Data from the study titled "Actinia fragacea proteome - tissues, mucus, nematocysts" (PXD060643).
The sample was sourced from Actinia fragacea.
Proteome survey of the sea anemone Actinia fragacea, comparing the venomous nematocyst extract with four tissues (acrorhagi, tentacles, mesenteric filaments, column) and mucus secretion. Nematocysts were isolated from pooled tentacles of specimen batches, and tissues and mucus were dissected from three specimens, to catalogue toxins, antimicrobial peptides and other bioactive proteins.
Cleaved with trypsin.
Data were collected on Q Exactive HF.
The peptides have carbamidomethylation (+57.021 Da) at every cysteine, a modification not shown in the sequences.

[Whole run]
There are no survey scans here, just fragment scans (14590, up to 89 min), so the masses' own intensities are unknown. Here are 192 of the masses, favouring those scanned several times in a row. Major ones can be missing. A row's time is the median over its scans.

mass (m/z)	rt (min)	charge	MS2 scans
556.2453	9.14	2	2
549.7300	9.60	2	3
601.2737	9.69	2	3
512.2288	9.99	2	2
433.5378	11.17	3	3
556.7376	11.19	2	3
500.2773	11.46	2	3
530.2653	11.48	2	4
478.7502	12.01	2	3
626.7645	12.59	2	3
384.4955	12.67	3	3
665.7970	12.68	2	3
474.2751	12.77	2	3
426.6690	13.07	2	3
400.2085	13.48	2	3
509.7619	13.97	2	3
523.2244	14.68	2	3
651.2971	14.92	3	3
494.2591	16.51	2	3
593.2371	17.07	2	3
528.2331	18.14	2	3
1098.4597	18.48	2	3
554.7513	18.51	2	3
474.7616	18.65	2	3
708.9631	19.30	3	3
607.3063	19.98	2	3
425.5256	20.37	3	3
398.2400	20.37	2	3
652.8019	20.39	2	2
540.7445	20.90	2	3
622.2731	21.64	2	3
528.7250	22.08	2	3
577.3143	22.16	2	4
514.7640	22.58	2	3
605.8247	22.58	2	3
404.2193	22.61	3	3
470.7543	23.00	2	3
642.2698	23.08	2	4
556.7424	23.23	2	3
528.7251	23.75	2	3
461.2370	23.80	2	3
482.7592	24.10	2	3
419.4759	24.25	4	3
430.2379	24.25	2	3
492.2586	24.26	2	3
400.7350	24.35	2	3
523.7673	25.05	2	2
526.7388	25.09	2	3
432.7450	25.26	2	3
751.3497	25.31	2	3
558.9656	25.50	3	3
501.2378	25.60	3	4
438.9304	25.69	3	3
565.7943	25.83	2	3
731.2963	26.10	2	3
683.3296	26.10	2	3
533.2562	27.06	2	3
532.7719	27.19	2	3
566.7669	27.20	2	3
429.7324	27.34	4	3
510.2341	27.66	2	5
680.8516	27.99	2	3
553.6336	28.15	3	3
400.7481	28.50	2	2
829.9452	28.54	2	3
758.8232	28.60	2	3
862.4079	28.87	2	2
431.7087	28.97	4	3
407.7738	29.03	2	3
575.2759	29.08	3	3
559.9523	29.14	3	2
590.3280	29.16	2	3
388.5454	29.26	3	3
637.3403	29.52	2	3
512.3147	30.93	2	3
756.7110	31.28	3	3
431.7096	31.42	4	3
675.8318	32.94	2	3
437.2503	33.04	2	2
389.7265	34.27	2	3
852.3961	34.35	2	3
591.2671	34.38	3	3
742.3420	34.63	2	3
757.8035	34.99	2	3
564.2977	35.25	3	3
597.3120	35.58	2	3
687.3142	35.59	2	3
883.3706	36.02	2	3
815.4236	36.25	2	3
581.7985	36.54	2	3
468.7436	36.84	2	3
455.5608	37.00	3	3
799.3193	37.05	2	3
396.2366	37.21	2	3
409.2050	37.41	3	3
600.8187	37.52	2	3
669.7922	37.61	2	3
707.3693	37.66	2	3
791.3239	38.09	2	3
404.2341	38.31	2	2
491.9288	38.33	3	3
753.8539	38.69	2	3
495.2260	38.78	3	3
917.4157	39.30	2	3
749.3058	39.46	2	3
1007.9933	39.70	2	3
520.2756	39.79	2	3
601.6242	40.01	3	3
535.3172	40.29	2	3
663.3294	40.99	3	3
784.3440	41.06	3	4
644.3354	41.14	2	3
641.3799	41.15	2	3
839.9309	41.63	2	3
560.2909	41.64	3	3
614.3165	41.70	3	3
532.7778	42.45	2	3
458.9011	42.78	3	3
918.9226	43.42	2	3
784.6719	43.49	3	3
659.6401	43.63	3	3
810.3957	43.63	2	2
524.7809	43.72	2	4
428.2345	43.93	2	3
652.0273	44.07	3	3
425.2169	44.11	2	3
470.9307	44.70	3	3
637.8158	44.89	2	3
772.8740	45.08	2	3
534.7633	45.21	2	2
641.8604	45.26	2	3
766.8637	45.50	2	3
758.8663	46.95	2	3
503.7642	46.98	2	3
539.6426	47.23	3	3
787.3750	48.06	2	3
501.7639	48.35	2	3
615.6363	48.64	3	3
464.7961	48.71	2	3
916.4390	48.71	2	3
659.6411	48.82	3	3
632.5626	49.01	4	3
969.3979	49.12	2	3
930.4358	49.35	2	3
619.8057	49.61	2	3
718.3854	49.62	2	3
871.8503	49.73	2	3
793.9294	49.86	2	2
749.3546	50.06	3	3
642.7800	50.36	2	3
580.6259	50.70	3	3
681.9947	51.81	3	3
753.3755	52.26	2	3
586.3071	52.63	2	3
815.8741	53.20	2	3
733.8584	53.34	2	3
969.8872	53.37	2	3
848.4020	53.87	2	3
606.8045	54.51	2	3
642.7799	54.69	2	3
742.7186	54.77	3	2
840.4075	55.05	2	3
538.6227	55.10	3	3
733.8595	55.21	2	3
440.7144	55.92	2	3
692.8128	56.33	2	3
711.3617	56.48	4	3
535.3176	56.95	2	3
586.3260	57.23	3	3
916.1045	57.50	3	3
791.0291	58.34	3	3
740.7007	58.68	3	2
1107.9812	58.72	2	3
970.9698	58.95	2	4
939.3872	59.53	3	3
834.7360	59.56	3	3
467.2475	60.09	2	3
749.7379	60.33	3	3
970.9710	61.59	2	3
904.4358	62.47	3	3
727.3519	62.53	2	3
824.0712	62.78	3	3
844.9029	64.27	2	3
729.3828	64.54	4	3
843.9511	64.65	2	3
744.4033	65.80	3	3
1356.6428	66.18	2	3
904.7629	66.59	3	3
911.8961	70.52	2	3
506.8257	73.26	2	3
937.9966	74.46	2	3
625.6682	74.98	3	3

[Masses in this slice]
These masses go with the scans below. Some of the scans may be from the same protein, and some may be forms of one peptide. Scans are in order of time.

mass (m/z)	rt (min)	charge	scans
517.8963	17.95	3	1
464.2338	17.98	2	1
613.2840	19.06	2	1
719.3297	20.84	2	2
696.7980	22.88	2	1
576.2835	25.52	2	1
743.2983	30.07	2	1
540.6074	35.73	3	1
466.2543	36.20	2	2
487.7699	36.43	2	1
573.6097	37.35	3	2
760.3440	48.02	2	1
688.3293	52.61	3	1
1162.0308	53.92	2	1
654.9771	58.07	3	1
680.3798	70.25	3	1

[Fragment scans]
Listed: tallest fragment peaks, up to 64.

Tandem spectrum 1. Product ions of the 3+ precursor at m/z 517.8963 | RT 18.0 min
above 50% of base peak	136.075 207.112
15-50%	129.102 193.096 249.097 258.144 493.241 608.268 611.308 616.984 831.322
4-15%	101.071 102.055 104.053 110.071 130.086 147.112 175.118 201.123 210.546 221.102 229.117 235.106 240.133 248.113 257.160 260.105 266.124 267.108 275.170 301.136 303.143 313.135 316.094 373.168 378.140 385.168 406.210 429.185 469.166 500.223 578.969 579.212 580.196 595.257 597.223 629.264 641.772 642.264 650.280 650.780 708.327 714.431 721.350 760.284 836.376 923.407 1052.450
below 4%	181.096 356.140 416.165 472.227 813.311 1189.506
Leading candidate: AYQHESDLDSMQK
Match confidence: 99%
Protein: Tropomyosin-2-like (LOC116295717, A0A6P8I3W1, Actinia tenebrosa)
Marked peaks:
101.071	imm. Q
102.055	imm. E
104.053	imm. M
110.071	imm. H
129.102	y1-H2O
130.086	y1-NH3
136.075	imm. Y
147.112	y1
201.123	internal DL-CO
207.112	a2
229.117	internal DL
235.106	b2
249.097	internal HE-H2O
257.160	y2-H2O
258.144	y2-NH3
260.105	internal MQ
266.124	internal QH
267.108	internal HE
275.170	y2
406.210	y3
416.165	b7++
429.185	internal YQH
469.166	internal HESD
472.227	a4
493.241	y4
500.223	b4
595.257	y10++
608.268	y5
629.264	b5
650.280	y11-H2O++
650.780	y11-NH3++
721.350	y6
813.311	b7-H2O
831.322	b7
836.376	y7
923.407	y8
1052.450	y9
1189.506	y10

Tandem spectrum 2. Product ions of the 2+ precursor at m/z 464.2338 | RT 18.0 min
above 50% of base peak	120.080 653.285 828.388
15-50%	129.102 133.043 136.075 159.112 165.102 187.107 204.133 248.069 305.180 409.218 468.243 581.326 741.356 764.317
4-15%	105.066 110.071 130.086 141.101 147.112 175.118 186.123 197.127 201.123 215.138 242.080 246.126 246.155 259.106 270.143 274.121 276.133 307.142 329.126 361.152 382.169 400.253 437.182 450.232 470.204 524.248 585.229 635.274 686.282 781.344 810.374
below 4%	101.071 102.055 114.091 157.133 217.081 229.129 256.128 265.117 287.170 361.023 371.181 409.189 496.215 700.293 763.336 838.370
Leading candidate: VSCLYTGK
Match confidence: 99%
Protein: peptidylprolyl isomerase (LOC116303842, A0A6P8ISL5, Actinia tenebrosa)
Marked peaks:
129.102	y1-H2O
130.086	y1-NH3
133.043	imm. C(cam)
136.075	imm. Y
147.112	y1
159.112	a2
186.123	y2-H2O
187.107	b2
204.133	y2
246.126	internal CL-CO
248.069	internal SC
265.117	internal YT
274.121	internal CL
287.170	y3-H2O
305.180	y3
329.126	b3-H2O
361.152	internal SCL
371.181	y6++
437.182	internal CLY
450.232	y4-H2O
468.243	y4
581.326	y5
741.356	y6
763.336	b7-H2O
781.344	b7
810.374	y7-H2O
828.388	y7

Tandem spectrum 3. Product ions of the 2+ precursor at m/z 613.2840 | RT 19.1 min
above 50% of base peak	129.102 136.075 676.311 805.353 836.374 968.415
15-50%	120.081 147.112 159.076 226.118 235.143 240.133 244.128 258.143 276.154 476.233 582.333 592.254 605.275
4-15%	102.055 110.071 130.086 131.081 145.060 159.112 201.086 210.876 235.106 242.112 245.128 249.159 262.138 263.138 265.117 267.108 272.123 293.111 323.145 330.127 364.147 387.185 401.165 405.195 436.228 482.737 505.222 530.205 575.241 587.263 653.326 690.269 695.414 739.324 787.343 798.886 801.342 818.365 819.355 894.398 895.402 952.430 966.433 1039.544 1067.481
Leading candidate: ASVYEAEAEEK
Match confidence: 99%
Protein: Tropomyosin-2-like (LOC116295717, A0A6P8I3W1, Actinia tenebrosa)
Marked peaks:
102.055	imm. E
129.102	y1-H2O
130.086	y1-NH3
131.081	a2
136.075	imm. Y
147.112	y1
159.076	b2
201.086	internal EA
235.143	internal VY-CO
240.133	b3-H2O
258.143	b3
263.138	internal VY
265.117	internal YE-CO
272.123	internal AEA
276.154	y2
293.111	internal YE
330.127	internal EAE
364.147	internal YEA
387.185	y3-H2O
401.165	internal EAEA
405.195	y3
476.233	y4
587.263	y5-H2O
605.275	y5
676.311	y6
787.343	y7-H2O
805.353	y7
968.415	y8
1067.481	y9

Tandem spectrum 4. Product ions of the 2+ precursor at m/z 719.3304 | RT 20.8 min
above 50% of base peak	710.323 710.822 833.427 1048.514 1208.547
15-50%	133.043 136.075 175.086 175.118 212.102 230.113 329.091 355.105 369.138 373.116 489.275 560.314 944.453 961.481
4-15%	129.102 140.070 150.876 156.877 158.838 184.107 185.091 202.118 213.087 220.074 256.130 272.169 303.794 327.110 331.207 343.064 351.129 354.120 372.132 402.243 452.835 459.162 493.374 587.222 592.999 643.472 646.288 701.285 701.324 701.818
Leading candidate: QTCSQLCASAGVR
Match confidence: 99%
Protein: Uncharacterized protein LOC116305687 (LOC116305687, A0A6P8IWL1, Actinia tenebrosa)
Marked peaks:
133.043	imm. C(cam)
175.118	y1
202.118	a2
212.102	b2-H2O
213.087	b2-NH3
230.113	b2
331.207	y3
372.132	b3-H2O
373.116	b3-NH3
402.243	y4
459.162	b4-H2O
489.275	y5
560.314	y6
587.222	b5-H2O
646.288	y12-H2O++
701.285	b6-NH3
710.323	prec-H2O++
710.822	prec-NH3++
833.427	y8
944.453	y9-NH3
961.481	y9
1048.514	y10
1208.547	y11

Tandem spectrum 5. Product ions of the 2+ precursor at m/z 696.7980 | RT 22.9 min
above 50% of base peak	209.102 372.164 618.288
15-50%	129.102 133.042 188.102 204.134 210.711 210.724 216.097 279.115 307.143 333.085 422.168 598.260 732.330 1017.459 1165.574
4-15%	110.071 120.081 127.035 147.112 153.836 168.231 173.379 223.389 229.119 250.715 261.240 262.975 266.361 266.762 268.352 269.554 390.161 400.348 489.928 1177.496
Leading candidate: NTCADVNPVDCK
Match confidence: 99%
Protein: Tyrosinase-like protein tyr-3 (LOC116290072, A0A6P8HCX4, Actinia tenebrosa)
Marked peaks:
129.102	y1-H2O
133.042	imm. C(cam)
147.112	y1
188.102	a2
216.097	b2
307.143	y2
422.168	y3
618.288	y5
732.330	y6
1017.459	y9
1177.496	y10

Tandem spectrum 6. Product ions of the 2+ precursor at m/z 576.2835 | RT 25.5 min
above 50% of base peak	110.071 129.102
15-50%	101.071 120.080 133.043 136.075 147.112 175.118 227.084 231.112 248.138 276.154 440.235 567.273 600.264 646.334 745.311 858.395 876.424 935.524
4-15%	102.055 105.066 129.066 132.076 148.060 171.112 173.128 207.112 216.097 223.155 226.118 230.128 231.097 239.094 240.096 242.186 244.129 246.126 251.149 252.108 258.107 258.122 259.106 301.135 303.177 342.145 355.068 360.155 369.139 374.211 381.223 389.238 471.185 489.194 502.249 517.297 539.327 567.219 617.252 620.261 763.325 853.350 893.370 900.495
Leading candidate: QFTEEQLKE
Match confidence: 99%
Protein: Myophilin-like isoform X1 (LOC116302598, A0A6P8IMJ4, Actinia tenebrosa)
Marked peaks:
101.071	a1
102.055	imm. E
120.080	imm. F
148.060	y1
248.138	a2
258.122	b2-H2O
259.106	b2-NH3
276.154	y2
360.155	b3-NH3
389.238	y3
489.194	b4-NH3
517.297	y4
567.273	prec-H2O++
617.252	b5-H2O
646.334	y5
745.311	b6-H2O
763.325	b6
858.395	b7-H2O

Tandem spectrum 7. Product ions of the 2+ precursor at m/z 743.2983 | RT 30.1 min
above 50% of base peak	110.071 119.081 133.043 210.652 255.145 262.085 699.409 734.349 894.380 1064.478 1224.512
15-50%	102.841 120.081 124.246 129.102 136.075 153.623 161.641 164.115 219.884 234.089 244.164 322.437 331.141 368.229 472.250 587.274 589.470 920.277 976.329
Leading candidate: TCCGLCFDNNPK
Match confidence: 99%
Protein: Tyrosinase-like protein tyr-3 (LOC116290072, A0A6P8HCX4, Actinia tenebrosa)
Marked peaks:
120.081	imm. F
129.102	y1-H2O
133.043	imm. C(cam)
234.089	a2
244.164	y2
262.085	b2
331.141	internal CGL
472.250	y4
587.274	y5
734.349	y6
894.380	y7
1064.478	y9
1224.512	y10

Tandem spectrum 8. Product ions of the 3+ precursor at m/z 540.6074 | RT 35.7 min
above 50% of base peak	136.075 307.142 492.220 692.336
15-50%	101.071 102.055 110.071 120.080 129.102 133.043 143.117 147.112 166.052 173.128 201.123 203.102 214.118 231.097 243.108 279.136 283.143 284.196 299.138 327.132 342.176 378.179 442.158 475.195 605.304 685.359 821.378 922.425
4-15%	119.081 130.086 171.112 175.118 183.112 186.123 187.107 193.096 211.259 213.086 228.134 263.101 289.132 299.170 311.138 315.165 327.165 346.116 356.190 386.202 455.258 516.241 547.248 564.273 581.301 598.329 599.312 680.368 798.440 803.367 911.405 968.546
Leading candidate: VNQIGSVTESINACK
Match confidence: 99%
Protein: Enolase (LOC116297526, A0A6P8I1G4, Actinia tenebrosa)
Marked peaks:
101.071	imm. Q
102.055	imm. E
129.102	y1-H2O
130.086	y1-NH3
133.043	imm. C(cam)
147.112	y1
186.123	a2
214.118	b2
289.132	y2-H2O
299.170	internal QIG
307.142	y2
315.165	internal SIN
342.176	b3
346.116	internal NAC
356.190	internal NQI
378.179	y3
386.202	internal QIGS
455.258	b4
475.195	y4-NH3
492.220	y4
581.301	b6-H2O
599.312	b6
605.304	y5
680.368	b7-H2O
692.336	y6
803.367	y7-H2O
821.378	y7
922.425	y8

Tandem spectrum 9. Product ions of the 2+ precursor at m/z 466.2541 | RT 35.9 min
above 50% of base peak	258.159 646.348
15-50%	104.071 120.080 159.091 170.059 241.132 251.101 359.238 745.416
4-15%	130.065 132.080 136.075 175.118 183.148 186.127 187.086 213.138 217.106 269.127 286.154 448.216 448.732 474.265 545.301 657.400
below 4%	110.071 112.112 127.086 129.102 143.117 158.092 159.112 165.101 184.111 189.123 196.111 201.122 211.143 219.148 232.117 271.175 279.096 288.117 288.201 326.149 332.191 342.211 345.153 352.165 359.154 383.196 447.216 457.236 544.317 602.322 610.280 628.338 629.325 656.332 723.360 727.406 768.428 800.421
Leading candidate: WVTADALR
Match confidence: 99%
Protein: Enolase (LOC116297526, A0A6P8I1G4, Actinia tenebrosa)
Marked peaks:
158.092	y1-NH3
159.091	imm. W
175.118	y1
201.122	internal VT
258.159	a2
271.175	y2-NH3
286.154	b2
288.117	internal TAD
288.201	y2
342.211	y3-NH3
359.154	internal TADA
359.238	y3
457.236	y4-NH3
474.265	y4
545.301	y5
628.338	y6-H2O
629.325	y6-NH3
646.348	y6
727.406	y7-H2O
745.416	y7

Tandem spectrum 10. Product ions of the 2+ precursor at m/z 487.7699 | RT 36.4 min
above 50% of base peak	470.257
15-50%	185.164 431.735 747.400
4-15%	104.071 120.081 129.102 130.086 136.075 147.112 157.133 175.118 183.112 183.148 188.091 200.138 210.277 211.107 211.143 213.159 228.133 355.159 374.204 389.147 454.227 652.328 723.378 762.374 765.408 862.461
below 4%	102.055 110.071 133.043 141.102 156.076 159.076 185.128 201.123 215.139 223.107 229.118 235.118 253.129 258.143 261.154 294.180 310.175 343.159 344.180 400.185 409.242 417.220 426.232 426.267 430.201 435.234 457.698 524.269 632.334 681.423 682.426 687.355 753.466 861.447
Leading candidate: LNPEQVFK
Match confidence: 95%
Protein: Ornithine aminotransferase (LOC116303457, A0A6P8IRH7, Actinia tenebrosa)
Marked peaks:
102.055	imm. E
120.081	imm. F
129.102	y1-H2O
130.086	y1-NH3
147.112	y1
200.138	a2
211.107	b2-NH3
228.133	b2
261.154	y4++
294.180	y2
374.204	y6++
426.232	a4
454.227	b4
632.334	y5-H2O
747.400	y6
861.447	y7

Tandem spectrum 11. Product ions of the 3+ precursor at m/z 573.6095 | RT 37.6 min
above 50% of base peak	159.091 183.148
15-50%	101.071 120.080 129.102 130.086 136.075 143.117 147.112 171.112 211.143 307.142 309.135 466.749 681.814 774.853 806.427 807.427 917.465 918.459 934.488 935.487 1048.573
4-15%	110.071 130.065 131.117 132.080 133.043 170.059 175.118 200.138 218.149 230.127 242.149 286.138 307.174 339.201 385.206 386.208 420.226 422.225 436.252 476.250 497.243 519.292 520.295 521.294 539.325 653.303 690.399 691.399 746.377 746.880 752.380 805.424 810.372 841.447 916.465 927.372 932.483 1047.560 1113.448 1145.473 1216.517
Leading candidate: VAWGEEDARPGDAFAK
Match confidence: 99%
Protein: Myophilin-like isoform X1 (LOC116302598, A0A6P8IMJ4, Actinia tenebrosa)
Marked peaks:
120.080	imm. F
129.102	y1-H2O
130.086	y1-NH3
143.117	a2
147.112	y1
159.091	imm. W
171.112	b2
200.138	y2-H2O
218.149	y2
422.225	y8-H2O++
436.252	y4
466.749	y9++
653.303	y12++
681.814	y13++
774.853	y14++
810.372	y15++
932.483	y9

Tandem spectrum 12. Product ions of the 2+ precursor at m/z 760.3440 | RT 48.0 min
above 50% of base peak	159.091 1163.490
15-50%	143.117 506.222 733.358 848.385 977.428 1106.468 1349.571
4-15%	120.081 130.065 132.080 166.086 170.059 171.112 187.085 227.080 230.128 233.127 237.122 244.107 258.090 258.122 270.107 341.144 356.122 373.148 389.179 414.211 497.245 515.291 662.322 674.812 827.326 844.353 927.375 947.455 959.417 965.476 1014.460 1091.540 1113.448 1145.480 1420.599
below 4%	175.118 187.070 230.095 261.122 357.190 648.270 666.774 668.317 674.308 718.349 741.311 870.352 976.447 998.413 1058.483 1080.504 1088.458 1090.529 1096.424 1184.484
Relative to scan 11, the neutral mass is about 199.13 Da lighter. Shared peaks include scan 11's b2. Shifted by that mass: scan 11's y4 to 237.122 (y2 here), y9 to 733.358 (y7 here).
Leading candidate: VAWGEEDARPGDAF
Match confidence: 99%
Protein: Myophilin-like isoform X1 (LOC116302598, A0A6P8IMJ4, Actinia tenebrosa)
Marked peaks:
120.081	imm. F
143.117	a2
159.091	imm. W
166.086	y1
171.112	b2
187.070	internal GE
230.128	internal AW-CO
237.122	y2
244.107	internal WG
258.122	internal AW
270.107	internal PGD
341.144	internal PGDA
357.190	b3
373.148	internal WGE
414.211	b4
506.222	y5
662.322	y6
666.774	y12-NH3++
733.358	y7
848.385	y8
959.417	y9-H2O
977.428	y9
1014.460	b9
1088.458	y10-H2O
1106.468	y10
1145.480	y11-H2O
1163.490	y11
1349.571	y12
1420.599	y13

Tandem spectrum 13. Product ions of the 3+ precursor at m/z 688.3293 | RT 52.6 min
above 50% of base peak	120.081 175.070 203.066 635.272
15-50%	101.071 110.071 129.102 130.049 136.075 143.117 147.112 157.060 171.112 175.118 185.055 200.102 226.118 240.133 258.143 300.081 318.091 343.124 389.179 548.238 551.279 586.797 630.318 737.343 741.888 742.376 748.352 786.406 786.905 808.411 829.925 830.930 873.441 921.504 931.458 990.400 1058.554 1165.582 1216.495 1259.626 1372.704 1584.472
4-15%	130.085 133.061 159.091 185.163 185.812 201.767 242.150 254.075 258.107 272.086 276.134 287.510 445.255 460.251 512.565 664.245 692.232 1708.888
Leading candidate: DSDSSAQLSNHLSGLFQEK
Match confidence: 99%
Protein: Glucose-6-phosphate 1-dehydrogenase (LOC116289479, A0A6P8HAY2, Actinia tenebrosa)
Marked peaks:
101.071	imm. Q
110.071	imm. H
120.081	imm. F
129.102	y1-H2O
130.085	y1-NH3
143.117	internal GL-CO
147.112	y1
171.112	internal GL
175.070	a2
185.055	b2-H2O
200.102	internal AQ
203.066	b2
242.150	internal QL
258.107	internal QE
258.143	y2-H2O
276.134	internal FQ
300.081	b3-H2O
318.091	b3
551.279	y4
586.797	y10++
630.318	y11++
741.888	y13-H2O++
742.376	y13-NH3++
786.406	y14++
786.905	y14++ iso1
808.411	y7
829.925	y15++
873.441	y16++
921.504	y8
1058.554	y9
1259.626	y11
1372.704	y12

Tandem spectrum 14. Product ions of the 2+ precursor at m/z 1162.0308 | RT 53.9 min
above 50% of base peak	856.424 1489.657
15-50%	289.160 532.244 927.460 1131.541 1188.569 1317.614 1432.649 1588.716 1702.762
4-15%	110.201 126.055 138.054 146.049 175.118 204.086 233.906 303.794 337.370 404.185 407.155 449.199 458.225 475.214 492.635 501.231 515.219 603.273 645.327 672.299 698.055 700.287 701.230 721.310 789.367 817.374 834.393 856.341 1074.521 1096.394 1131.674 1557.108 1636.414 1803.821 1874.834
Leading candidate: YGIDATNVGDEGGFAPNIQDNR
Match confidence: 99%
Protein: Enolase (LOC116297526, A0A6P8I1G4, Actinia tenebrosa)
Marked peaks:
175.118	y1
289.160	y2
404.185	y3
449.199	b4
515.219	y4-NH3
532.244	y4
603.273	b6-H2O
645.327	y5
817.374	b8-NH3
834.393	b8
856.424	y7
927.460	y8
1074.521	y9
1131.541	y10
1188.569	y11
1317.614	y12
1432.649	y13
1489.657	y14
1588.716	y15
1702.762	y16
1803.821	y17
1874.834	y18

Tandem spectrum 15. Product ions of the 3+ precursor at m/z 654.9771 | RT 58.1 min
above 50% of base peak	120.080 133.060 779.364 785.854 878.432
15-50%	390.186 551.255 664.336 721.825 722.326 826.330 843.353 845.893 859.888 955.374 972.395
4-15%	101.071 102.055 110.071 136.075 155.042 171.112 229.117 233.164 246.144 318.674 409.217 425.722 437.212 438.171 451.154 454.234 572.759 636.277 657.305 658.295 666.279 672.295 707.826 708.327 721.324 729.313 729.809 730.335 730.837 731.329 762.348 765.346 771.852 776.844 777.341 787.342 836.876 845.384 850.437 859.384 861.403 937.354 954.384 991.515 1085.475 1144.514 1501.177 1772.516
Leading candidate: FERDTSPRCGVM[+15.9949]TFSR as its M+1 isotope
Match confidence: 25%
Alternatives: FERDTSP[+15.9949]RCGVMTFSR as its M+1 isotope (5%)
The doubt is over which residue is modified.
Protein: Eukaryotic translation initiation factor 2A (LOC116291710, A0A6P8HG29, Actinia tenebrosa), if the peptide is right
Marked peaks (best match):
102.055	imm. E
120.080	imm. F
409.217	y3
657.305	y5
707.826	y12++
708.327	y12++ iso1
765.346	y13++
777.341	b13++

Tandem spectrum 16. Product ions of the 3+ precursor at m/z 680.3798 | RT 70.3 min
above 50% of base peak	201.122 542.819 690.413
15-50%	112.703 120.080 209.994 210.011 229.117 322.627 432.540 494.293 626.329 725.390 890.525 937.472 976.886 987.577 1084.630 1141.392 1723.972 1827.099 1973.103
Leading candidate: VEFIHVTEPPSLPVFSLK
Match confidence: 90%
Protein: Uncharacterized protein LOC116290039 (LOC116290039, A0A6P8H8X8, Actinia tenebrosa)
Marked peaks:
120.080	imm. F
201.122	a2
229.117	b2
494.293	y4
542.819	y10++
626.329	b5
690.413	y6
725.390	b6
890.525	y8
937.472	b8-H2O
987.577	y9
1084.630	y10

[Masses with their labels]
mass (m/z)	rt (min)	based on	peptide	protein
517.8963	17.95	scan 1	AYQHESDLDSMQK	Tropomyosin-2-like (A0A6P8I3W1)
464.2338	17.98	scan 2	VSCLYTGK	peptidylprolyl isomerase (A0A6P8ISL5)
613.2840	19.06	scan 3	ASVYEAEAEEK	Tropomyosin-2-like (A0A6P8I3W1)
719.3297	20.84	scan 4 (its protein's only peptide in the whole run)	QTCSQLCASAGVR	Uncharacterized protein LOC116305687 (A0A6P8IWL1) (rests on one peptide)
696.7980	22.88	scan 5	NTCADVNPVDCK	Tyrosinase-like protein tyr-3 (A0A6P8HCX4)
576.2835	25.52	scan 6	QFTEEQLKE	Myophilin-like isoform X1 (A0A6P8IMJ4)
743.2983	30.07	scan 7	TCCGLCFDNNPK	Tyrosinase-like protein tyr-3 (A0A6P8HCX4)
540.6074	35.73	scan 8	VNQIGSVTESINACK	Enolase (A0A6P8I1G4)
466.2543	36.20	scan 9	WVTADALR	Enolase (A0A6P8I1G4)
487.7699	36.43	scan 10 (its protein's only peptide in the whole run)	LNPEQVFK	Ornithine aminotransferase (A0A6P8IRH7) (rests on one peptide)
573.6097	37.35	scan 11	VAWGEEDARPGDAFAK	Myophilin-like isoform X1 (A0A6P8IMJ4)
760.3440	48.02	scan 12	VAWGEEDARPGDAF	Myophilin-like isoform X1 (A0A6P8IMJ4)
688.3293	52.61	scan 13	DSDSSAQLSNHLSGLFQEK	Glucose-6-phosphate 1-dehydrogenase (A0A6P8HAY2)
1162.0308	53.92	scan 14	YGIDATNVGDEGGFAPNIQDNR	Enolase (A0A6P8I1G4)
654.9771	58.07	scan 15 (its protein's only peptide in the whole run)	FERDTSPRCGVM[+15.9949]TFSR as its M+1 isotope (only a guess)	Eukaryotic translation initiation factor 2A (A0A6P8HG29), if the peptide is right (rests on one peptide)
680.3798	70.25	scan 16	VEFIHVTEPPSLPVFSLK	Uncharacterized protein LOC116290039 (A0A6P8H8X8)

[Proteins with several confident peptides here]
- Scans 1 and 3: 2 peptides of Tropomyosin-2-like (LOC116295717, A0A6P8I3W1, Actinia tenebrosa). These scans cover residues 44-56 and 180-190 of its 252 residues.
- Scans 5 and 7: 2 peptides of Tyrosinase-like protein tyr-3 (LOC116290072, A0A6P8HCX4, Actinia tenebrosa). These scans cover residues 111-122 and 139-150 of its 186 residues.
- Scans 6, 11 and 12: 3 peptides of Myophilin-like isoform X1 (LOC116302598, A0A6P8IMJ4, Actinia tenebrosa). These scans cover residues 42-57 and 157-165 of its 171 residues.
- Scans 8, 9 and 14: 3 peptides of Enolase (LOC116297526, A0A6P8I1G4, Actinia tenebrosa). These scans cover residues 246-267, 317-324 and 391-405 of its 480 residues.